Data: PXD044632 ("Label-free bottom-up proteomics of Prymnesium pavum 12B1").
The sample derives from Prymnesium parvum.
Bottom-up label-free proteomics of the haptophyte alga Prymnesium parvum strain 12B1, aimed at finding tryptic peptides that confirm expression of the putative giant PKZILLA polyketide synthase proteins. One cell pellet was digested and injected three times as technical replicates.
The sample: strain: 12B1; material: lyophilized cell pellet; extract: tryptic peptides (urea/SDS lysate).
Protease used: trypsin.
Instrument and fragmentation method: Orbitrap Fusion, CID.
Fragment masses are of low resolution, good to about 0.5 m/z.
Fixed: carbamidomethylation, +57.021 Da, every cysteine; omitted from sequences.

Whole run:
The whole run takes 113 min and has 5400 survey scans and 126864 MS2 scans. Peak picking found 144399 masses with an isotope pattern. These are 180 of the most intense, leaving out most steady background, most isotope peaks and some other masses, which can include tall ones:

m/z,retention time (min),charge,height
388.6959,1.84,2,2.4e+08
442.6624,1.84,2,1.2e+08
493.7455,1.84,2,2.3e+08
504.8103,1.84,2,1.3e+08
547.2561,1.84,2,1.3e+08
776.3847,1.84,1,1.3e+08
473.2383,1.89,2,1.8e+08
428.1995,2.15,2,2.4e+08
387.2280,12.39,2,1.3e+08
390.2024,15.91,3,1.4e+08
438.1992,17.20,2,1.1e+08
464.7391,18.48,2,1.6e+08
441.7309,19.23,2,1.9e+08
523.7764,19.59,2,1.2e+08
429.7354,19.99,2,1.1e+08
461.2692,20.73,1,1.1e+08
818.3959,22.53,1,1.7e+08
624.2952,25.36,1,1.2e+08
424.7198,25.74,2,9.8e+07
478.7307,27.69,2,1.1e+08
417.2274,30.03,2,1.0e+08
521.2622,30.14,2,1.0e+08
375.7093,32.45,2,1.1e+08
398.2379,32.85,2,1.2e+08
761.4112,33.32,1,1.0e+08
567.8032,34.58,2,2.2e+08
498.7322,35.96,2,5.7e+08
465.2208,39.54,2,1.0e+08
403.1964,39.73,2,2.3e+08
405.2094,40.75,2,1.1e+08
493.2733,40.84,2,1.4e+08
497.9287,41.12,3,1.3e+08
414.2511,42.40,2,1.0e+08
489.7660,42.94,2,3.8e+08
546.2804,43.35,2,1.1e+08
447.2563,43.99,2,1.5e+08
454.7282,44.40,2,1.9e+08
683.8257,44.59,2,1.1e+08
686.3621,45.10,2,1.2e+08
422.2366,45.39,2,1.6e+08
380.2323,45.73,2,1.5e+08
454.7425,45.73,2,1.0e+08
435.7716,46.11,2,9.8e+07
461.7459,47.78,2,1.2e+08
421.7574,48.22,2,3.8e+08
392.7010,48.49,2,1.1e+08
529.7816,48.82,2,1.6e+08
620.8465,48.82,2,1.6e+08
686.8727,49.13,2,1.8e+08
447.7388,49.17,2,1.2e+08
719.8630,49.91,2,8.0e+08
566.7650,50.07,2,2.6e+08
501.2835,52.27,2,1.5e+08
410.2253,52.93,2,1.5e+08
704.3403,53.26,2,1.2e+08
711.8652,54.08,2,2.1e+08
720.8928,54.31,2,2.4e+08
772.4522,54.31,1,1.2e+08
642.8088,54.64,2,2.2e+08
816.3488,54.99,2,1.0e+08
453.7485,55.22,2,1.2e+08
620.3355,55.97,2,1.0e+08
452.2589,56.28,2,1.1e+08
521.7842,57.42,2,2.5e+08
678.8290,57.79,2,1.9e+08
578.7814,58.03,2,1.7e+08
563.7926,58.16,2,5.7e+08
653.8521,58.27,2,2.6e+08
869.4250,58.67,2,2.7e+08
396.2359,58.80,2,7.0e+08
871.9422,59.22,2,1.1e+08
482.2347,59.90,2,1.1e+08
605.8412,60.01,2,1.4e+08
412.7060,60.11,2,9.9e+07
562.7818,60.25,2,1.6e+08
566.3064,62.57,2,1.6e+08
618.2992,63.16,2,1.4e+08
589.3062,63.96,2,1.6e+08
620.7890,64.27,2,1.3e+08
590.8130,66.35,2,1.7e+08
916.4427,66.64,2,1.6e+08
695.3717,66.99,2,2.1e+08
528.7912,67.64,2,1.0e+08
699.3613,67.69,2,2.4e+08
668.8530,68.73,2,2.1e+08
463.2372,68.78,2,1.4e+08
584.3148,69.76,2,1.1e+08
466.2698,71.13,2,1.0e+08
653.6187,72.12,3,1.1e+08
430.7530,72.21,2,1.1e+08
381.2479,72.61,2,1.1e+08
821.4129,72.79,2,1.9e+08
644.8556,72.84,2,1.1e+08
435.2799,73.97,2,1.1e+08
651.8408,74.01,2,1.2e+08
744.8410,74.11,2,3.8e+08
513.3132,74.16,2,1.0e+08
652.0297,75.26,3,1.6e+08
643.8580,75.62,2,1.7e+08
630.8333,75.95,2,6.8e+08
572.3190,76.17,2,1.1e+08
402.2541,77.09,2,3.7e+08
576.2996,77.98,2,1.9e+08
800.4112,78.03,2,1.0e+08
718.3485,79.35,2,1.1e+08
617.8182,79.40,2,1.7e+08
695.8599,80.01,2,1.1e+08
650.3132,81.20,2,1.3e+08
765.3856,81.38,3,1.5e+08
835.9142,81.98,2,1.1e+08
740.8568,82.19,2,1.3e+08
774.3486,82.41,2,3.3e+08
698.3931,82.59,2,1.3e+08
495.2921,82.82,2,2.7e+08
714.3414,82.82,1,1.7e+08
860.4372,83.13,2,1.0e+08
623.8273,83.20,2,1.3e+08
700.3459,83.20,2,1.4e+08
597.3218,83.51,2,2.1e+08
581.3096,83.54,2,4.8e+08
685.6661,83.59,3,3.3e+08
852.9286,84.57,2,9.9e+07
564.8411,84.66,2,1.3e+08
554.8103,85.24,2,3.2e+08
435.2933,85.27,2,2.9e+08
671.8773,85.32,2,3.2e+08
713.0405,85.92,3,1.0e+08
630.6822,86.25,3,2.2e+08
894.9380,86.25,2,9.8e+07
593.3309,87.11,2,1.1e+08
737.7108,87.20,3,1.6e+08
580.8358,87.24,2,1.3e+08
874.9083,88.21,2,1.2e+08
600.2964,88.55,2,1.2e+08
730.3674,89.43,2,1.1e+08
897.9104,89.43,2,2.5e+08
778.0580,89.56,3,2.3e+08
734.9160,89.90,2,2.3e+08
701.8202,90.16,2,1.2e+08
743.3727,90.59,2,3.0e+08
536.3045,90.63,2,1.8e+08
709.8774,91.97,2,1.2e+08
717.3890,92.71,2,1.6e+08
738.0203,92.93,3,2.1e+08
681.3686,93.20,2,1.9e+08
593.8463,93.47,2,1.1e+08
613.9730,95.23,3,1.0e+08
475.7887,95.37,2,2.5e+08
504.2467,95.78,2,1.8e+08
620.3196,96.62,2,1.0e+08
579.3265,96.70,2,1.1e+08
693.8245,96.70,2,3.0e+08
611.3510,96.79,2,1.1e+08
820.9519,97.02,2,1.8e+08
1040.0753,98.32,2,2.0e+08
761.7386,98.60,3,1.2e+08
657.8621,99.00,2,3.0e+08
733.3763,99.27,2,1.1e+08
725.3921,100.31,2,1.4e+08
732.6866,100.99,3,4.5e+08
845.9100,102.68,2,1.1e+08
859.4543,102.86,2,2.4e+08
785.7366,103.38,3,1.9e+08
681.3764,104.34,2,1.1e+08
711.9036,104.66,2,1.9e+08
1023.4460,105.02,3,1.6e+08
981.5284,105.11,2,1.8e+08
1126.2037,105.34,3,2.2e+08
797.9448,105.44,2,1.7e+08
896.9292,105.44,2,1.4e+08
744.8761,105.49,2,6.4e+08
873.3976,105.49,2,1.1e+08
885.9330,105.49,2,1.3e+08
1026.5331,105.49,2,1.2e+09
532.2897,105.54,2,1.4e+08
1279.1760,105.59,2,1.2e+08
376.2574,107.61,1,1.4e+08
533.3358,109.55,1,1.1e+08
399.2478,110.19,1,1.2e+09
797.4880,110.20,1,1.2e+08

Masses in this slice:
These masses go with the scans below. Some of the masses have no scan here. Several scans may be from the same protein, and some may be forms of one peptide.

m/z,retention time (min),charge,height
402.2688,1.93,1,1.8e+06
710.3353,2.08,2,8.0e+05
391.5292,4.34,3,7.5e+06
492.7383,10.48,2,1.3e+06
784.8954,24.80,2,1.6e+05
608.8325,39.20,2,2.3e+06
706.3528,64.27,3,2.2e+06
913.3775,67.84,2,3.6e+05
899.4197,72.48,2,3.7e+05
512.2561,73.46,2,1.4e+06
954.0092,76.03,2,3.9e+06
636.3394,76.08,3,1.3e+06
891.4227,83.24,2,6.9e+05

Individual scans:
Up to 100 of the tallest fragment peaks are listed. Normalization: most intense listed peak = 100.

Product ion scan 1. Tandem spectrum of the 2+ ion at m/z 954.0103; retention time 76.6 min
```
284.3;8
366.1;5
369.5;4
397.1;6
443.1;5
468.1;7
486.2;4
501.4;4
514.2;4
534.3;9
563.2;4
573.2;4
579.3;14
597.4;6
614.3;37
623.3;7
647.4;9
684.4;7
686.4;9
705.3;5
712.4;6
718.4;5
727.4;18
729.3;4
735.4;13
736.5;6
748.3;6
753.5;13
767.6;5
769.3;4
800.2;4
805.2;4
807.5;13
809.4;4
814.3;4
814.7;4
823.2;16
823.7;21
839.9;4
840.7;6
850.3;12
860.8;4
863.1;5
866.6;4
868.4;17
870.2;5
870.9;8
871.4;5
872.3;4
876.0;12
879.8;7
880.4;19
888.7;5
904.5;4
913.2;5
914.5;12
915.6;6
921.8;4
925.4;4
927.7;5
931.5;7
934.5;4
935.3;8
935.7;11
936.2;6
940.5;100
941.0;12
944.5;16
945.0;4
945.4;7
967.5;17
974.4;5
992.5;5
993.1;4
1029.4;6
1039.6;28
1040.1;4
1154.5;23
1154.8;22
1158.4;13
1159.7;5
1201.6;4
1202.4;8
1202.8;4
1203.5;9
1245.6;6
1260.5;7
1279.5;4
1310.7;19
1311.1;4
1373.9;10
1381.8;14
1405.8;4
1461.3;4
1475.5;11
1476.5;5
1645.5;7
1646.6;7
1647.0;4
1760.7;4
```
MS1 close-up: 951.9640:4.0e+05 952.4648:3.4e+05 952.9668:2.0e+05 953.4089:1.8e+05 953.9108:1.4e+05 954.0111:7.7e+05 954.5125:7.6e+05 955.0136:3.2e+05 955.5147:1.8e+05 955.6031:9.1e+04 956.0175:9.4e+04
Peak identities: 534.3 = y_5; 647.4 = y_6 +I; 940.5 = y_9 +PPV; 1039.6 = y_10 +V; 1154.8 = y_11 +D; 1310.7 = y_13 +GV; 1381.8 = y_14 +A; 876.0 = y_18^2+; 904.5 = y_19^2+ +G; 597.4 = b_7; 753.5 = b_9 +GV; 868.4 = b_10 +D; 967.5 = b_11 +V; 1260.5 = b_14 +PPV; 1373.9 = b_15 +I; 579.3 = b_7-H2O; 735.4 = b_9-H2O; 850.3 = b_10-H2O; 945.0 = precursor-H2O^2+; 736.5 = b_9-H2O M+1
Candidate sequences: {"VGPGSQAGVDVPPVISTQAK": 0.99}
Protein: methylmalonate-semialdehyde dehydrogenase (CoA acylating) (AB1Y20_006034, A0AB34J4L3)

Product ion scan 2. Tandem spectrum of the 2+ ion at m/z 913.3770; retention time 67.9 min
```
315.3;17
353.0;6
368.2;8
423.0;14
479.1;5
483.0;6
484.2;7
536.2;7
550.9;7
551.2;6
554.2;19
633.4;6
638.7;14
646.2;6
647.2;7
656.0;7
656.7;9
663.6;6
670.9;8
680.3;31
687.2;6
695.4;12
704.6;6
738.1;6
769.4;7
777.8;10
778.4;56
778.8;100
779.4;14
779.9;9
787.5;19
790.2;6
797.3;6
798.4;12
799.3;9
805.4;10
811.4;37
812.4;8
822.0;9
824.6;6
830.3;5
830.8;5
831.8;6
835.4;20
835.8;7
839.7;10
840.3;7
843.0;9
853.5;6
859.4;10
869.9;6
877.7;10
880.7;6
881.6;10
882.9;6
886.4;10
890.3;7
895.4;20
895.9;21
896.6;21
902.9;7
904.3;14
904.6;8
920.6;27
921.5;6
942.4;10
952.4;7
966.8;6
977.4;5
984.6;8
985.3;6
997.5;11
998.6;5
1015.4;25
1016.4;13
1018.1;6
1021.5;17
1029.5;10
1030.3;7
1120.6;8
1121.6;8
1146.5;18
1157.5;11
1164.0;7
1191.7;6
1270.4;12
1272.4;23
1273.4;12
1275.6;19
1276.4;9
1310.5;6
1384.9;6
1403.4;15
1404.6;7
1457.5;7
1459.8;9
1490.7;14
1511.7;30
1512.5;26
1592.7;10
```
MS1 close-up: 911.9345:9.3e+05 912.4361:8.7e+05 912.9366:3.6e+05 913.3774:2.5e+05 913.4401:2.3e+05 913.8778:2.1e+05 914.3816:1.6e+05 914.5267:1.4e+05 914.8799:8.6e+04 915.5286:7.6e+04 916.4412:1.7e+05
Peak identities: 423.0 = y_4; 551.2 = y_5 +Q; 680.3 = y_6 +E; 811.4 = y_7 +M; 942.4 = y_8 +M; 1029.5 = y_9 +S; 1157.5 = y_10 +Q; 1272.4 = y_11 +D; 1511.7 = y_14 +PAA; 315.3 = b_3 +QSV; 554.2 = b_6 +PAA; 797.3 = b_8 +DQ; 1015.4 = b_10 +SM; 1146.5 = b_11 +M; 1275.6 = b_12 +E; 1403.4 = b_13 +Q; 1490.7 = b_14 +S; 1592.7 = y_15-H2O; 536.2 = b_6-H2O; 997.5 = b_10-H2O; 769.4 = a_8; 904.3 = precursor-H2O^2+; 812.4 = y_7 M+1; 998.6 = b_10-H2O M+1; 1016.4 = b_10 M+1; 1273.4 = y_11 M+1; 1276.4 = b_12 M+1
Candidate sequences: {"QSVPAADQSMMEQSTSE": 0.95}
Protein: Uncharacterized protein (AB1Y20_007010, A0AB34J0L7)

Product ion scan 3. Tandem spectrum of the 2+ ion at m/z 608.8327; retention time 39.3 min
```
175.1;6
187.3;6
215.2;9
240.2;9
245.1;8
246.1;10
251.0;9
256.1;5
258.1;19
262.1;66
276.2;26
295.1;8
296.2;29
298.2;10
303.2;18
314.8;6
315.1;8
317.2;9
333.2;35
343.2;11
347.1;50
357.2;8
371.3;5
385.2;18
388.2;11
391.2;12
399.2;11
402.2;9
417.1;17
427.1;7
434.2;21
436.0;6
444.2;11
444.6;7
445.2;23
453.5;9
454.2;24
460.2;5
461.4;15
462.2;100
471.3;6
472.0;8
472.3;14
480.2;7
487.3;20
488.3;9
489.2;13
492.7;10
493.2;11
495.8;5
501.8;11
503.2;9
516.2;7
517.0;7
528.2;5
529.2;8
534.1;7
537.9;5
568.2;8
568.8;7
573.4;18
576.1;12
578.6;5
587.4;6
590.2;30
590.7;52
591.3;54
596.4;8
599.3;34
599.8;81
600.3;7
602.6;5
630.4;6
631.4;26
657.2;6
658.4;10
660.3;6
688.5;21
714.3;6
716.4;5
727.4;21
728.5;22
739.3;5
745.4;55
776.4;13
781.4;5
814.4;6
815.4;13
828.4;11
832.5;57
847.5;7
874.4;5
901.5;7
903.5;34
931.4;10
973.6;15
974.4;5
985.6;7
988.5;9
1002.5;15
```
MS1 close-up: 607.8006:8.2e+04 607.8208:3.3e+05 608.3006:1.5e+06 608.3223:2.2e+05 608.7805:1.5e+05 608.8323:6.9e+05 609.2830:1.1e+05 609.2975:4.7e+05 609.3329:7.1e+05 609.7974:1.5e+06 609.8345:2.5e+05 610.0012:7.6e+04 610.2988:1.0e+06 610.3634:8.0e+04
Peak identities: 175.1 = y_1 +R; 246.1 = y_2 +A; 303.2 = y_3 +G; 402.2 = y_4 +V; 503.2 = y_5 +T; 631.4 = y_7 +GA; 688.5 = y_8 +G; 745.4 = y_9 +G; 832.5 = y_10 +S; 903.5 = y_11 +A; 1002.5 = y_12 +V; 501.8 = y_12^2+; 215.2 = b_2 +LT; 472.3 = b_5 +VAS; 714.3 = b_9; 815.4 = b_10 +T; 727.4 = y_9-H2O; 814.4 = y_10-H2O; 985.6 = y_12-NH3; 296.2 = b_3-H2O; 454.2 = b_5-H2O; 187.3 = a_2; 357.2 = a_4; 385.2 = b_4 or y_4-NH3; 599.8 = precursor-H2O^2+
Candidate sequences: {"LTVASGGGATVGAR": 0.99}
Protein: Uncharacterized protein (AB1Y20_007010, A0AB34J0L7)

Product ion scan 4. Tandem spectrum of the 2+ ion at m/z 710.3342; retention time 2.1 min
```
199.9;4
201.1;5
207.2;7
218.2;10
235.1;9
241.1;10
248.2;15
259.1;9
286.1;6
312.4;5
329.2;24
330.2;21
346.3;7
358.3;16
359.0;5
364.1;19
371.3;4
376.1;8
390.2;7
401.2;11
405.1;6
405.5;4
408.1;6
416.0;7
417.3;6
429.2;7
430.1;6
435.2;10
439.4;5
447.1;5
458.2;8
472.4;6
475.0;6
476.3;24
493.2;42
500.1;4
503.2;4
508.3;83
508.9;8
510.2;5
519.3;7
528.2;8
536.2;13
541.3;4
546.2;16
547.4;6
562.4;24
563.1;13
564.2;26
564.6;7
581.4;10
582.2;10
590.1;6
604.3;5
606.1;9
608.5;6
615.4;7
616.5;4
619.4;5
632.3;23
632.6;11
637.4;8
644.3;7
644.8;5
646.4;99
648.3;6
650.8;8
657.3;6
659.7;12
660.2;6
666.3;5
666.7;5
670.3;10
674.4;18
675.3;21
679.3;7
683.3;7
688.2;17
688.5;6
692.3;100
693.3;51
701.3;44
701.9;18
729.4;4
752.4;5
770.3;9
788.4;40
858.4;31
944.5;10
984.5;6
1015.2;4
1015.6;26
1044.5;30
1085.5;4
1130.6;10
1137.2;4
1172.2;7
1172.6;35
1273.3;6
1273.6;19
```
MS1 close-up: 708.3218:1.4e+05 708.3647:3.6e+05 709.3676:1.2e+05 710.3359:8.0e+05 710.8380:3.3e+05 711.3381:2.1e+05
Peak identities: 248.2 = y_2 +TK; 376.1 = y_3 +Q; 562.4 = y_5 +GE; 346.3 = y_6^2+ +E; 788.4 = y_7 +P; 944.5 = y_8 +R; 1015.6 = y_9 +A; 508.3 = y_9^2+; 1130.6 = y_10 +D; 476.3 = b_5; 632.3 = b_6 +R; 729.4 = b_7 +P; 858.4 = b_8 +E; 1044.5 = b_10 +GE; 1172.6 = b_11 +Q; 1273.6 = b_12 +T; 637.4 = b_12^2+; 358.3 = y_3-H2O; 674.4 = y_6-NH3; 615.4 = b_6-NH3; 604.3 = a_6; 701.3 = precursor-H2O^2+
Candidate sequences: {"TSTDARPEGEQTK": 0.99}
Protein: Uncharacterized protein (AB1Y20_007010, A0AB34J0L7)

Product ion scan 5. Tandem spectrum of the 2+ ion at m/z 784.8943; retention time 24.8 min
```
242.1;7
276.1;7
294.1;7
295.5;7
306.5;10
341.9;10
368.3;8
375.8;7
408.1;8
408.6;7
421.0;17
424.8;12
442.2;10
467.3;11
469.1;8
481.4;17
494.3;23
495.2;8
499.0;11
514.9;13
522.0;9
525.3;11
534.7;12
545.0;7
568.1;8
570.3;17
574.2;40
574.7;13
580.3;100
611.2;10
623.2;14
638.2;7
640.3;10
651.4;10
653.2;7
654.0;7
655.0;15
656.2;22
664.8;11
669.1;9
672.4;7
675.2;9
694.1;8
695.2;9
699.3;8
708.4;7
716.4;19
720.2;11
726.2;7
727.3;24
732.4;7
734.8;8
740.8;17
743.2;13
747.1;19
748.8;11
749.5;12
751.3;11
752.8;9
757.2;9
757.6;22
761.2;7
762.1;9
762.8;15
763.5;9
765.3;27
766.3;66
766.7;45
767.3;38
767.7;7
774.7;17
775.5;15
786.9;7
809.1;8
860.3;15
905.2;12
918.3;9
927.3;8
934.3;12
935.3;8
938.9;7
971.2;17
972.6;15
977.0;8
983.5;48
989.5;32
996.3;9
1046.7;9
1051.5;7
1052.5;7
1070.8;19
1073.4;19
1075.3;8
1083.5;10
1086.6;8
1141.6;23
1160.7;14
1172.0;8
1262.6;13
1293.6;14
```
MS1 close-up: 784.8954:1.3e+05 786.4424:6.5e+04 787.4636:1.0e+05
Peak identities: 580.3 = y_6; 651.4 = y_7 +A; 983.5 = y_11; 1141.6 = y_13 +AS; 918.3 = b_11; 989.5 = b_12 +A; 1086.6 = b_13 +P; 368.3 = y_4-H2O; 481.4 = b_6-H2O; 568.1 = b_7-H2O; 1262.6 = b_15-H2O
Candidate sequences: {"TPSAAASGSSTAPPPAAK": 0.90}
Protein: Bromo domain-containing protein (AB1Y20_023504, A0AB34JE46)

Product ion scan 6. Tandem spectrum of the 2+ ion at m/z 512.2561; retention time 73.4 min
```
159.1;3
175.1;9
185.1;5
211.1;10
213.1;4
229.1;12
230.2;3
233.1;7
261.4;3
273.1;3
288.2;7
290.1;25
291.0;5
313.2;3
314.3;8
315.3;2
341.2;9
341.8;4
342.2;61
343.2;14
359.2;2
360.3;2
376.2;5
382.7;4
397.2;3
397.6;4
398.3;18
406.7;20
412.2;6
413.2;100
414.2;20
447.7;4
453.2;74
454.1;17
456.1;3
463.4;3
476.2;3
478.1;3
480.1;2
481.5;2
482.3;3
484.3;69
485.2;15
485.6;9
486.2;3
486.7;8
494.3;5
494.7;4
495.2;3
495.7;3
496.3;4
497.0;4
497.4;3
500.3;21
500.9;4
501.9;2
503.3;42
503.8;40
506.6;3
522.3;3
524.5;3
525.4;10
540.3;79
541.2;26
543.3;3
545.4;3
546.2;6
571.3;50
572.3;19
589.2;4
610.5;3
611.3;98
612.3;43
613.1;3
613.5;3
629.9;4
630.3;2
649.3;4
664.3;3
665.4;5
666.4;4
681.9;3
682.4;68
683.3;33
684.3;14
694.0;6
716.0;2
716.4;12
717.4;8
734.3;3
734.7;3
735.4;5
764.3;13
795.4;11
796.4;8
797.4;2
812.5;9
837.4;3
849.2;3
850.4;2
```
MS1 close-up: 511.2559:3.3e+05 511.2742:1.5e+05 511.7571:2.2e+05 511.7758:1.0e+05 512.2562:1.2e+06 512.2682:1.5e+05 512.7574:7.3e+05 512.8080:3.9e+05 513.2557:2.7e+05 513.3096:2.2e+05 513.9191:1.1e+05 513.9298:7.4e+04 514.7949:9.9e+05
Peak identities: 175.1 = y_1 +R; 290.1 = y_2 +D; 453.2 = y_3 +Y; 540.3 = y_4 +S; 611.3 = y_5 +A; 682.4 = y_6 +A; 795.4 = y_7 +I; 398.3 = y_7^2+; 229.1 = b_2 +(ac)-SV; 342.2 = b_3 +I; 413.2 = b_4 +A; 484.3 = b_5 +A; 571.3 = b_6 +S; 734.3 = b_7 +Y; 273.1 = y_2-NH3; 522.3 = y_4-H2O; 664.3 = y_6-H2O; 211.1 = b_2-H2O; 716.4 = b_7-H2O; 314.3 = a_3; 503.3 = precursor-H2O^2+; 414.2 = b_4 M+1; 454.1 = y_3 M+1; 485.2 = b_5 M+1; 541.2 = y_4 M+1; 572.3 = b_6 M+1; 612.3 = y_5 M+1; 683.3 = y_6 M+1
Candidate sequences: {"(ac)-SVIAASYDR": 0.99}
Protein: Uncharacterized protein (AB1Y20_007010, A0AB34J0L7)

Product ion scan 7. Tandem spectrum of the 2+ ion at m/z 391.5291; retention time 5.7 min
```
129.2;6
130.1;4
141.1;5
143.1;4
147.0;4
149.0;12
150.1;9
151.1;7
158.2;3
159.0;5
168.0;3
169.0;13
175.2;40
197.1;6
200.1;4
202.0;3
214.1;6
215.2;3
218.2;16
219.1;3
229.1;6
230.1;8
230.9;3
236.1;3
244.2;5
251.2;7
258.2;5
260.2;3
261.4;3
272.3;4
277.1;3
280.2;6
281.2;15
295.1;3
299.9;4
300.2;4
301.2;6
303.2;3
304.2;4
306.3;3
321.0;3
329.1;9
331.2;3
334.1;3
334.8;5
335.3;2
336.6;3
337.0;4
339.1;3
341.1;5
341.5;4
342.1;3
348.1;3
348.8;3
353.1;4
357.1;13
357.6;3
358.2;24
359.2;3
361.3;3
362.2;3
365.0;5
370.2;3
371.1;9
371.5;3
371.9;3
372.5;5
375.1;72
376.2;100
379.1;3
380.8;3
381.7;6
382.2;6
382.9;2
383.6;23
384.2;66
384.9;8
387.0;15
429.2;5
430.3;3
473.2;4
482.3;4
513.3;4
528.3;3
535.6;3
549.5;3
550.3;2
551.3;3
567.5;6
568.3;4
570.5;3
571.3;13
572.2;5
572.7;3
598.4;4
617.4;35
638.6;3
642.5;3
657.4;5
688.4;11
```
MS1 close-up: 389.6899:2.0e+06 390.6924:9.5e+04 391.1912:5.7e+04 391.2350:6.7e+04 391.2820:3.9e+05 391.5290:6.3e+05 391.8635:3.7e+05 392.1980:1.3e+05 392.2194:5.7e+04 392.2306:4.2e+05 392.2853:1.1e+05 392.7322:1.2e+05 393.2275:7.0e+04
Peak identities: no ion series assigned
Candidate sequences: no reliable match

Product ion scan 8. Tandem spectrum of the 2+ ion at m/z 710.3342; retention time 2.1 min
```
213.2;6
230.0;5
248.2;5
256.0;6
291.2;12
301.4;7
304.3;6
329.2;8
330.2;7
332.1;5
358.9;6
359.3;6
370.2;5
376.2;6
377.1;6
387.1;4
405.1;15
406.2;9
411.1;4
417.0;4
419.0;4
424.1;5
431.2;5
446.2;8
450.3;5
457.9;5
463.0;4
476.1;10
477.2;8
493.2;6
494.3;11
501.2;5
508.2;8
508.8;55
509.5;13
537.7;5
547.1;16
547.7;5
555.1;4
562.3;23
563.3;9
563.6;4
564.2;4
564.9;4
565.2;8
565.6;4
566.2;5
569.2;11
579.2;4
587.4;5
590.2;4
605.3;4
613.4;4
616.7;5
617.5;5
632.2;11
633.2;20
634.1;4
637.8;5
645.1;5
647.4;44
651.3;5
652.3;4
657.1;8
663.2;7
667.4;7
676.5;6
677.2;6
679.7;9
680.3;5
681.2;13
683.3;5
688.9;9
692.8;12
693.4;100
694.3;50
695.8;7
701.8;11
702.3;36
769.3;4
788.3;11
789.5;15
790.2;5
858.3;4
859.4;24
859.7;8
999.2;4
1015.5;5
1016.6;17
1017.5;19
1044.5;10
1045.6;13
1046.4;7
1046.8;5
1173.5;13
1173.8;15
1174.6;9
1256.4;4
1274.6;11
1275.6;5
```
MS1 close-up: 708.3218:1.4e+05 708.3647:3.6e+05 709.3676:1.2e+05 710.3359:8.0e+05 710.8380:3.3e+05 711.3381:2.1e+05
The same precursor as scan 4 and at about the same time. Shared peaks include that scan's b_6, b_8, b_10, y_2, y_3, y_5, y_7 and y_9.
Peak identities: 248.2 = y_2 +TK; 376.2 = y_3 +Q; 562.3 = y_5 +GE; 788.3 = y_7 +PE; 1015.5 = y_9 +AR; 405.1 = b_4; 476.1 = b_5 +A; 632.2 = b_6 +R; 858.3 = b_8 +PE; 1044.5 = b_10 +GE; 230.0 = y_2-H2O; 387.1 = b_4-H2O; 377.1 = a_4; 702.3 = precursor-NH3^2+; 563.3 = y_5 M+1
Candidate sequences: {"TSTDARPEGEQTK": 0.90}
Protein: Uncharacterized protein (AB1Y20_007010, A0AB34J0L7)

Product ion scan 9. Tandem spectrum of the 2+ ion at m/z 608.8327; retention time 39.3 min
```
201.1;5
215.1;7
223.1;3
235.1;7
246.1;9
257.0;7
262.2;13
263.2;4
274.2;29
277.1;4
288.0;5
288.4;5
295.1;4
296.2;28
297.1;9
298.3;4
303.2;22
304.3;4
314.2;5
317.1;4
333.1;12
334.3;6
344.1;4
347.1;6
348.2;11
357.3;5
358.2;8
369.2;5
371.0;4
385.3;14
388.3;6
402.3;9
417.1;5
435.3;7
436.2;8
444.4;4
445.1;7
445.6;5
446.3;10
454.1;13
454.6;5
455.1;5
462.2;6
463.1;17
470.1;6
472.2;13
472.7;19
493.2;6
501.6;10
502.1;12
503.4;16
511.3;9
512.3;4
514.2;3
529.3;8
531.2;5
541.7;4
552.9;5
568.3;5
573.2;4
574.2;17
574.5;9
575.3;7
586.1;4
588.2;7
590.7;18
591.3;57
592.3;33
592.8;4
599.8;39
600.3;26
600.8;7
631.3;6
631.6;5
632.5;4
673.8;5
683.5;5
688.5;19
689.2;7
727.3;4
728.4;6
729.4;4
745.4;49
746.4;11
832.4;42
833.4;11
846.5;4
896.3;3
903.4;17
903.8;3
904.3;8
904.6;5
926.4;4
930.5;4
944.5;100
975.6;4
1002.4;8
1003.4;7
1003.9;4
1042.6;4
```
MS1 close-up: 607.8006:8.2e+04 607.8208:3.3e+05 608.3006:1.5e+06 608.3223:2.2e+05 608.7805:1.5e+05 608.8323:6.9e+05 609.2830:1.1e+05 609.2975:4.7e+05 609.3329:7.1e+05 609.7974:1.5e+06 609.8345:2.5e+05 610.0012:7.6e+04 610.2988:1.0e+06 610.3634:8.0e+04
Same precursor as scan 3 and at about the same time. Shared peaks include that scan's y_4, y_5, y_7, y_8, y_9, y_10, y_11 and y_12^2+.
Peak identities: 246.1 = y_2 +AR; 303.2 = y_3 +G; 402.3 = y_4 +V; 503.4 = y_5 +T; 574.2 = y_6 +A; 631.3 = y_7 +G; 688.5 = y_8 +G; 745.4 = y_9 +G; 832.4 = y_10 +S; 903.4 = y_11 +A; 502.1 = y_12^2+ +V; 215.1 = b_2 +LT; 314.2 = b_3 +V; 385.3 = b_4 +A; 472.2 = b_5 +S; 529.3 = b_6 +G; 1042.6 = b_13; 727.3 = y_9-H2O; 728.4 = y_9-NH3; 296.2 = b_3-H2O; 454.1 = b_5-H2O; 511.3 = b_6-H2O; 568.3 = b_7-H2O; 357.3 = a_4; 444.4 = a_5; 599.8 = precursor-H2O^2+; 512.3 = b_6-H2O M+1; 746.4 = y_9 M+1; 833.4 = y_10 M+1
Candidate sequences: {"LTVASGGGATVGAR": 0.99}
Protein: Uncharacterized protein (AB1Y20_007010, A0AB34J0L7)

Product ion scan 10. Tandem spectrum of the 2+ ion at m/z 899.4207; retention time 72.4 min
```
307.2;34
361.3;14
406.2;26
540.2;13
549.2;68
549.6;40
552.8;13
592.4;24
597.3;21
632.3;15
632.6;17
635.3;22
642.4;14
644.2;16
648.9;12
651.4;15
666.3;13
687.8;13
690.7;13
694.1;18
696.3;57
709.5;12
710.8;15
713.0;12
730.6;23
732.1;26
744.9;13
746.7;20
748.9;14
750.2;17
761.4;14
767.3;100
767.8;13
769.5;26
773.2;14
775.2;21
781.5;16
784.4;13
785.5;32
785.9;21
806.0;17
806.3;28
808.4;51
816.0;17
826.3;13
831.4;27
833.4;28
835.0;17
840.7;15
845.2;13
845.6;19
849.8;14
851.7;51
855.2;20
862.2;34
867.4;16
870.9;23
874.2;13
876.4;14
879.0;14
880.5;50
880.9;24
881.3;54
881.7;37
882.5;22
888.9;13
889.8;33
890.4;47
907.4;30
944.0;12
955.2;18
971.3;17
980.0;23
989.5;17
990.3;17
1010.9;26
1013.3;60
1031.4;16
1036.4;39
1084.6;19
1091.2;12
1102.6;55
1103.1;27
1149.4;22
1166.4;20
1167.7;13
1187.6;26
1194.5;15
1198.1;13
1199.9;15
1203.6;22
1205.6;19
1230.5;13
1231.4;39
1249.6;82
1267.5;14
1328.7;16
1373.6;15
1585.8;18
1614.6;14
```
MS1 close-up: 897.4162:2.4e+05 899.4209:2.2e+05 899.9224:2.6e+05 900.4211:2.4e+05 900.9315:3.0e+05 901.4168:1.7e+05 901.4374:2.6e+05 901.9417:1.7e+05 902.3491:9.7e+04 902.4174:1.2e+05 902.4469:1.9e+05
Peak identities: 549.2 = y_5; 696.3 = y_6 +M(ox); 767.3 = y_7 +A; 880.5 = y_8 +L; 1585.8 = y_14; 831.4 = b_7; 1031.4 = b_9 +SL; 1102.6 = b_10 +A; 1249.6 = b_11 +M(ox); 1084.6 = b_10-H2O; 1328.7 = y_12 or b_12-H2O; 890.4 = precursor-H2O^2+
Candidate sequences: {"LVEQEMTSLAM(ox)PTM(ox)GK": 0.99}
Protein: methylmalonate-semialdehyde dehydrogenase (CoA acylating) (AB1Y20_006034, A0AB34J4L3)

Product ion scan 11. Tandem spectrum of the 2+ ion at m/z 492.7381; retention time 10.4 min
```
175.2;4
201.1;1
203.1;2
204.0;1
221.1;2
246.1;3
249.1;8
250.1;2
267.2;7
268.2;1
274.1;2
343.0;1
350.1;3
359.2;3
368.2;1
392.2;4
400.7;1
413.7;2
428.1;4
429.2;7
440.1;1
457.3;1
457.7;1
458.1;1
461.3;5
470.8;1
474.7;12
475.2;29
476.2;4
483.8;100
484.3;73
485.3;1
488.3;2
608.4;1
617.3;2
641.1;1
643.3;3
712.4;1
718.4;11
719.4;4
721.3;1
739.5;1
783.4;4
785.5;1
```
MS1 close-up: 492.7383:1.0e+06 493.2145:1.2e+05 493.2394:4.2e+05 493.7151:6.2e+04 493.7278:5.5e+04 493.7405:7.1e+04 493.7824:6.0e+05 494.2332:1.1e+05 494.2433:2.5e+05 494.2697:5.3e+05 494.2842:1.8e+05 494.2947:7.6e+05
Peak identities: 175.2 = y_1 +R; 246.1 = y_2 +A; 359.2 = y_3 +L; 488.3 = y_4 +E; 617.3 = y_5 +E; 718.4 = y_6 +T; 267.2 = b_2 +EH; 249.1 = b_2-H2O; 350.1 = b_3-H2O; 483.8 = precursor-H2O^2+; 719.4 = y_6 M+1
Candidate sequences: {"EHTEELAR": 0.99}
Protein: methylmalonate-semialdehyde dehydrogenase (CoA acylating) (AB1Y20_006034, A0AB34J4L3)

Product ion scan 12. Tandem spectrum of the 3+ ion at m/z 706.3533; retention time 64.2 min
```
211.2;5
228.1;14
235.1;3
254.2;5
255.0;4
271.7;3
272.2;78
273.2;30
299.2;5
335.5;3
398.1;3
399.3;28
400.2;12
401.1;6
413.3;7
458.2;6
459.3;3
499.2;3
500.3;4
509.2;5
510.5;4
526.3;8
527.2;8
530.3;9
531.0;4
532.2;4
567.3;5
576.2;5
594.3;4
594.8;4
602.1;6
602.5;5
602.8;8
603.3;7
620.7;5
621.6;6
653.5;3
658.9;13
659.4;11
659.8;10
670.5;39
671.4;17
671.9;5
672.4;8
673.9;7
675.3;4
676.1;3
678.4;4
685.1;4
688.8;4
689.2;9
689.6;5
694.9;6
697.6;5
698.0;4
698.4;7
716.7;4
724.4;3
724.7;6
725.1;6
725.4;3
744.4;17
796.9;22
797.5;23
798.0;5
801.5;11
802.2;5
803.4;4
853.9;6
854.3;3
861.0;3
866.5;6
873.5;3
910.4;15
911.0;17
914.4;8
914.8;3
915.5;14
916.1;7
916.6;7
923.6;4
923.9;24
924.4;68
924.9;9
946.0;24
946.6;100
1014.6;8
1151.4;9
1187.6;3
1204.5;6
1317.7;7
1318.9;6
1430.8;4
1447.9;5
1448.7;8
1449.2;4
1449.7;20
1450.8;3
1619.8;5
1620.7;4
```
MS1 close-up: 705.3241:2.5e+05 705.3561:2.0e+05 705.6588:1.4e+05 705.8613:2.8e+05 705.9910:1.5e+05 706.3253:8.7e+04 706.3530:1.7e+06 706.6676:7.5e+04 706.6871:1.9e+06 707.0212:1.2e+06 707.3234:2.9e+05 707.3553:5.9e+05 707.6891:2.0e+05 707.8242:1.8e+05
Peak identities: 272.2 = y_2 +PR; 670.5 = y_6; 801.5 = y_7 +M; 796.9 = y_15^2+; 910.4 = y_17^2+ +NL; 228.1 = b_2 +VQ; 299.2 = b_3 +A; 413.3 = b_4 +N; 526.3 = b_5 +L; 658.9 = b_13^2+; 1447.9 = b_14 +M; 923.9 = b_18^2+; 254.2 = y_2-H2O; 211.2 = b_2-NH3; 671.4 = y_6 M+1
Candidate sequences: {"VQANLGAQNHAVIMPDADPR": 0.90}
Protein: methylmalonate-semialdehyde dehydrogenase (CoA acylating) (AB1Y20_006034, A0AB34J4L3)

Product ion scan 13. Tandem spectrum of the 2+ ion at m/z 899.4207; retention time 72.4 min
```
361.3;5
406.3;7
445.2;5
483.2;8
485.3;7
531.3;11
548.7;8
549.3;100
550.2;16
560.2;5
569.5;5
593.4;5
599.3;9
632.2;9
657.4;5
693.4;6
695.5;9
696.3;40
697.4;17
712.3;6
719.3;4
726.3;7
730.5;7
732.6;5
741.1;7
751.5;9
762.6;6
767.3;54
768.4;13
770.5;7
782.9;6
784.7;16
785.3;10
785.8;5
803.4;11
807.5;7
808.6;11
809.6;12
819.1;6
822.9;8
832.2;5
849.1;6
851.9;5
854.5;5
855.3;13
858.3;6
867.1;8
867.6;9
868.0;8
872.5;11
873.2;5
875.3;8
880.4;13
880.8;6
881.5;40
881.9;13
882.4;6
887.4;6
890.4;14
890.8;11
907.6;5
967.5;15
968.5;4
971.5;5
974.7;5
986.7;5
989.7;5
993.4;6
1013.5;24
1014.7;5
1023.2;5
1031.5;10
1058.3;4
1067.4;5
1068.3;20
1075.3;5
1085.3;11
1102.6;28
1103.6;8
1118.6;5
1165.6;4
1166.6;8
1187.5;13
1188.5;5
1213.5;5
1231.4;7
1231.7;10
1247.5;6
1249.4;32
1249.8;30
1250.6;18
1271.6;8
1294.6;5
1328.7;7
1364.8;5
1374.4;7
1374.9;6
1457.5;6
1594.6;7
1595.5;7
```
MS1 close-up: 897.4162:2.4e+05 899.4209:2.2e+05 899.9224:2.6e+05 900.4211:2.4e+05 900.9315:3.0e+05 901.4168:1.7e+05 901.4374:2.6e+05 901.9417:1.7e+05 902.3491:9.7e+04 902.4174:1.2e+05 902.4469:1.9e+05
Same precursor as scan 10 and at about the same time. Shared peaks include scan 10's b_9, b_10, b_11, y_5, y_6, y_7 and y_8.
Peak identities: 549.3 = y_5; 696.3 = y_6 +M(ox); 767.3 = y_7 +A; 880.4 = y_8 +L; 967.5 = y_9 +S; 1068.3 = y_10 +T; 599.3 = b_5; 730.5 = b_6 +M; 1031.5 = b_9 +TSL; 1102.6 = b_10 +A; 1249.4 = b_11 +M(ox); 1594.6 = b_14 +PTM(ox); 531.3 = y_5-H2O; 712.3 = b_6-H2O; 1013.5 = b_9-H2O; 803.4 = a_7; 890.4 = precursor-H2O^2+; 550.2 = y_5 M+1; 697.4 = y_6 M+1; 768.4 = y_7 M+1; 968.5 = y_9 M+1; 1103.6 = b_10 M+1; 1595.5 = b_14 M+1
Candidate sequences: {"LVEQEMTSLAM(ox)PTM(ox)GK": 0.99}
Protein: methylmalonate-semialdehyde dehydrogenase (CoA acylating) (AB1Y20_006034, A0AB34J4L3)

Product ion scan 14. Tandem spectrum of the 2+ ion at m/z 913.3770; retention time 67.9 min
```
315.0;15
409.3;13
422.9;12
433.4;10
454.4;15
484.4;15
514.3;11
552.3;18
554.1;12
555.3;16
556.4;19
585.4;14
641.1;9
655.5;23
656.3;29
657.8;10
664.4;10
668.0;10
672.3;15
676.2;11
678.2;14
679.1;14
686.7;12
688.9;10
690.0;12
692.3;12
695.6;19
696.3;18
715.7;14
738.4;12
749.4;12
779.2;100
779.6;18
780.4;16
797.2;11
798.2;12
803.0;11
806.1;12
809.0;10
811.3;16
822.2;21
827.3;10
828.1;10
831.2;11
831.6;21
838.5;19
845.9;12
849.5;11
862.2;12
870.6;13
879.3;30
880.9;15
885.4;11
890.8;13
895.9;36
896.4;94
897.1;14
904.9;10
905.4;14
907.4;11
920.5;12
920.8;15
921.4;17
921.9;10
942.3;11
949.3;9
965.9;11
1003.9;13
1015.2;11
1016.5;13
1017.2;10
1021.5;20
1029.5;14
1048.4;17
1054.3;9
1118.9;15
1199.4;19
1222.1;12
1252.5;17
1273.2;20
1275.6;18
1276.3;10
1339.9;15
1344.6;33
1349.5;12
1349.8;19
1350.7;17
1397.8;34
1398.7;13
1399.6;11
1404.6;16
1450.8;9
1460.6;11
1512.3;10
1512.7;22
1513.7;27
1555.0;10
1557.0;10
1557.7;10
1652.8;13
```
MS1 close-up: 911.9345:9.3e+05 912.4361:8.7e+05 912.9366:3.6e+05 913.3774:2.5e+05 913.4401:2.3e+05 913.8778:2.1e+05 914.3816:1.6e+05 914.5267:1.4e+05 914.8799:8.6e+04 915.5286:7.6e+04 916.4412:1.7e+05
The same precursor as scan 2 and at about the same time. Shared peaks include that scan's b_3, b_12, y_7, y_8 and y_9.
Peak identities: 811.3 = y_7; 942.3 = y_8 +M; 1029.5 = y_9 +S; 315.0 = b_3 +QSV; 1275.6 = b_12; 779.2 = b_8-H2O
Candidate sequences: {"QSVPAADQSMMEQSTSE": 0.90}
Protein: Uncharacterized protein (AB1Y20_007010, A0AB34J0L7)

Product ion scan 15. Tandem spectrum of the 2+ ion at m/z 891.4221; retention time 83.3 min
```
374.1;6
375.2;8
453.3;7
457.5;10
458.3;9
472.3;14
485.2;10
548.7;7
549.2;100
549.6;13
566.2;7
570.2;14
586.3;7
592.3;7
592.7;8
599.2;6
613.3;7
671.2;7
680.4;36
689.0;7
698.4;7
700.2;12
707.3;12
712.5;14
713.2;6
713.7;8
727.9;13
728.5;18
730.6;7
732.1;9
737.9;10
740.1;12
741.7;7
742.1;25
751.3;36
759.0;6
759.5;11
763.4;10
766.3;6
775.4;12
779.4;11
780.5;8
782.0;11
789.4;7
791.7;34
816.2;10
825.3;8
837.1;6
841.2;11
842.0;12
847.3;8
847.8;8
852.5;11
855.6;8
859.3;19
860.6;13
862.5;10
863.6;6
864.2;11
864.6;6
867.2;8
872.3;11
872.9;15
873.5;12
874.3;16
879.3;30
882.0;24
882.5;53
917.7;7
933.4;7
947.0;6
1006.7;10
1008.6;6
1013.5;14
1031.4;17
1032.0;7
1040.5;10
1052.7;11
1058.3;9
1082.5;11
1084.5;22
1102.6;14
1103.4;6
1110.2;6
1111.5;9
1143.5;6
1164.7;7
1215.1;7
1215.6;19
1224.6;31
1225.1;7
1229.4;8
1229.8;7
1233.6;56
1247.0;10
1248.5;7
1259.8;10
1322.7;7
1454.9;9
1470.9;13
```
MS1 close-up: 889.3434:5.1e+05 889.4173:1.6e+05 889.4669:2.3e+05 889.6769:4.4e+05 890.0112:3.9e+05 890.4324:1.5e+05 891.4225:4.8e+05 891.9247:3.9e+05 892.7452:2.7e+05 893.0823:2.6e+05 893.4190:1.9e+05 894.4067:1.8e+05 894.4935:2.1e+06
Relative to scan 10, this peptide measures about 16.00 Da lighter. Recurring here: that scan's b_9, b_10 and y_5. Shifted by that mass: scan 10's b_11 to 1233.6, y_6 to 680.4, y_7 to 751.3.
Peak identities: 549.2 = y_5; 680.4 = y_6 +M; 751.3 = y_7 +A; 592.3 = y_11^2+; 599.2 = b_5; 1031.4 = b_9; 1102.6 = b_10 +A; 1233.6 = b_11 +M; 933.4 = y_9-H2O; 453.3 = b_4-NH3; 1013.5 = b_9-H2O; 1084.5 = b_10-H2O; 1215.6 = b_11-H2O; 882.5 = precursor-H2O^2+
Candidate sequences: {"LVEQEMTSLAMPTM(ox)GK": 0.90}
Protein: methylmalonate-semialdehyde dehydrogenase (CoA acylating) (AB1Y20_006034, A0AB34J4L3)

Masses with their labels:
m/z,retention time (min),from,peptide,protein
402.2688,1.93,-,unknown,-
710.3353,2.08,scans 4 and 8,TSTDARPEGEQTK,Uncharacterized protein (A0AB34J0L7)
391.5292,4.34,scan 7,unknown,-
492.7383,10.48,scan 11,EHTEELAR,methylmalonate-semialdehyde dehydrogenase (CoA acylating) (A0AB34J4L3)
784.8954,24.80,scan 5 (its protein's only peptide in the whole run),TPSAAASGSSTAPPPAAK,Bromo domain-containing protein (A0AB34JE46) (rests on one peptide)
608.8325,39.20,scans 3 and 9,LTVASGGGATVGAR,Uncharacterized protein (A0AB34J0L7)
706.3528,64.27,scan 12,VQANLGAQNHAVIMPDADPR,methylmalonate-semialdehyde dehydrogenase (CoA acylating) (A0AB34J4L3)
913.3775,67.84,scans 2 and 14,QSVPAADQSMMEQSTSE,Uncharacterized protein (A0AB34J0L7)
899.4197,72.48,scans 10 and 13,LVEQEMTSLAM(ox)PTM(ox)GK,methylmalonate-semialdehyde dehydrogenase (CoA acylating) (A0AB34J4L3)
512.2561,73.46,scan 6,(ac)-SVIAASYDR,Uncharacterized protein (A0AB34J0L7)
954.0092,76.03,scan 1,VGPGSQAGVDVPPVISTQAK,methylmalonate-semialdehyde dehydrogenase (CoA acylating) (A0AB34J4L3)
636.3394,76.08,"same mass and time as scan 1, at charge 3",VGPGSQAGVDVPPVISTQAK,methylmalonate-semialdehyde dehydrogenase (CoA acylating) (A0AB34J4L3)
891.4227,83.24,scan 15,LVEQEMTSLAMPTM(ox)GK,methylmalonate-semialdehyde dehydrogenase (CoA acylating) (A0AB34J4L3)

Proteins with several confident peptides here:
- Scans 1, 10, 11, 12, 13 and 15: 4 peptides of methylmalonate-semialdehyde dehydrogenase (CoA acylating) (AB1Y20_006034, A0AB34J4L3). These scans cover residues 113-120, 279-298, 344-363 and 517-532 of its 532 residues.
- Scans 2, 3, 4, 6, 8, 9 and 14: 4 peptides of Uncharacterized protein (AB1Y20_007010, A0AB34J0L7). These scans cover residues 2-10, 72-85 and 158-187 of its 187 residues.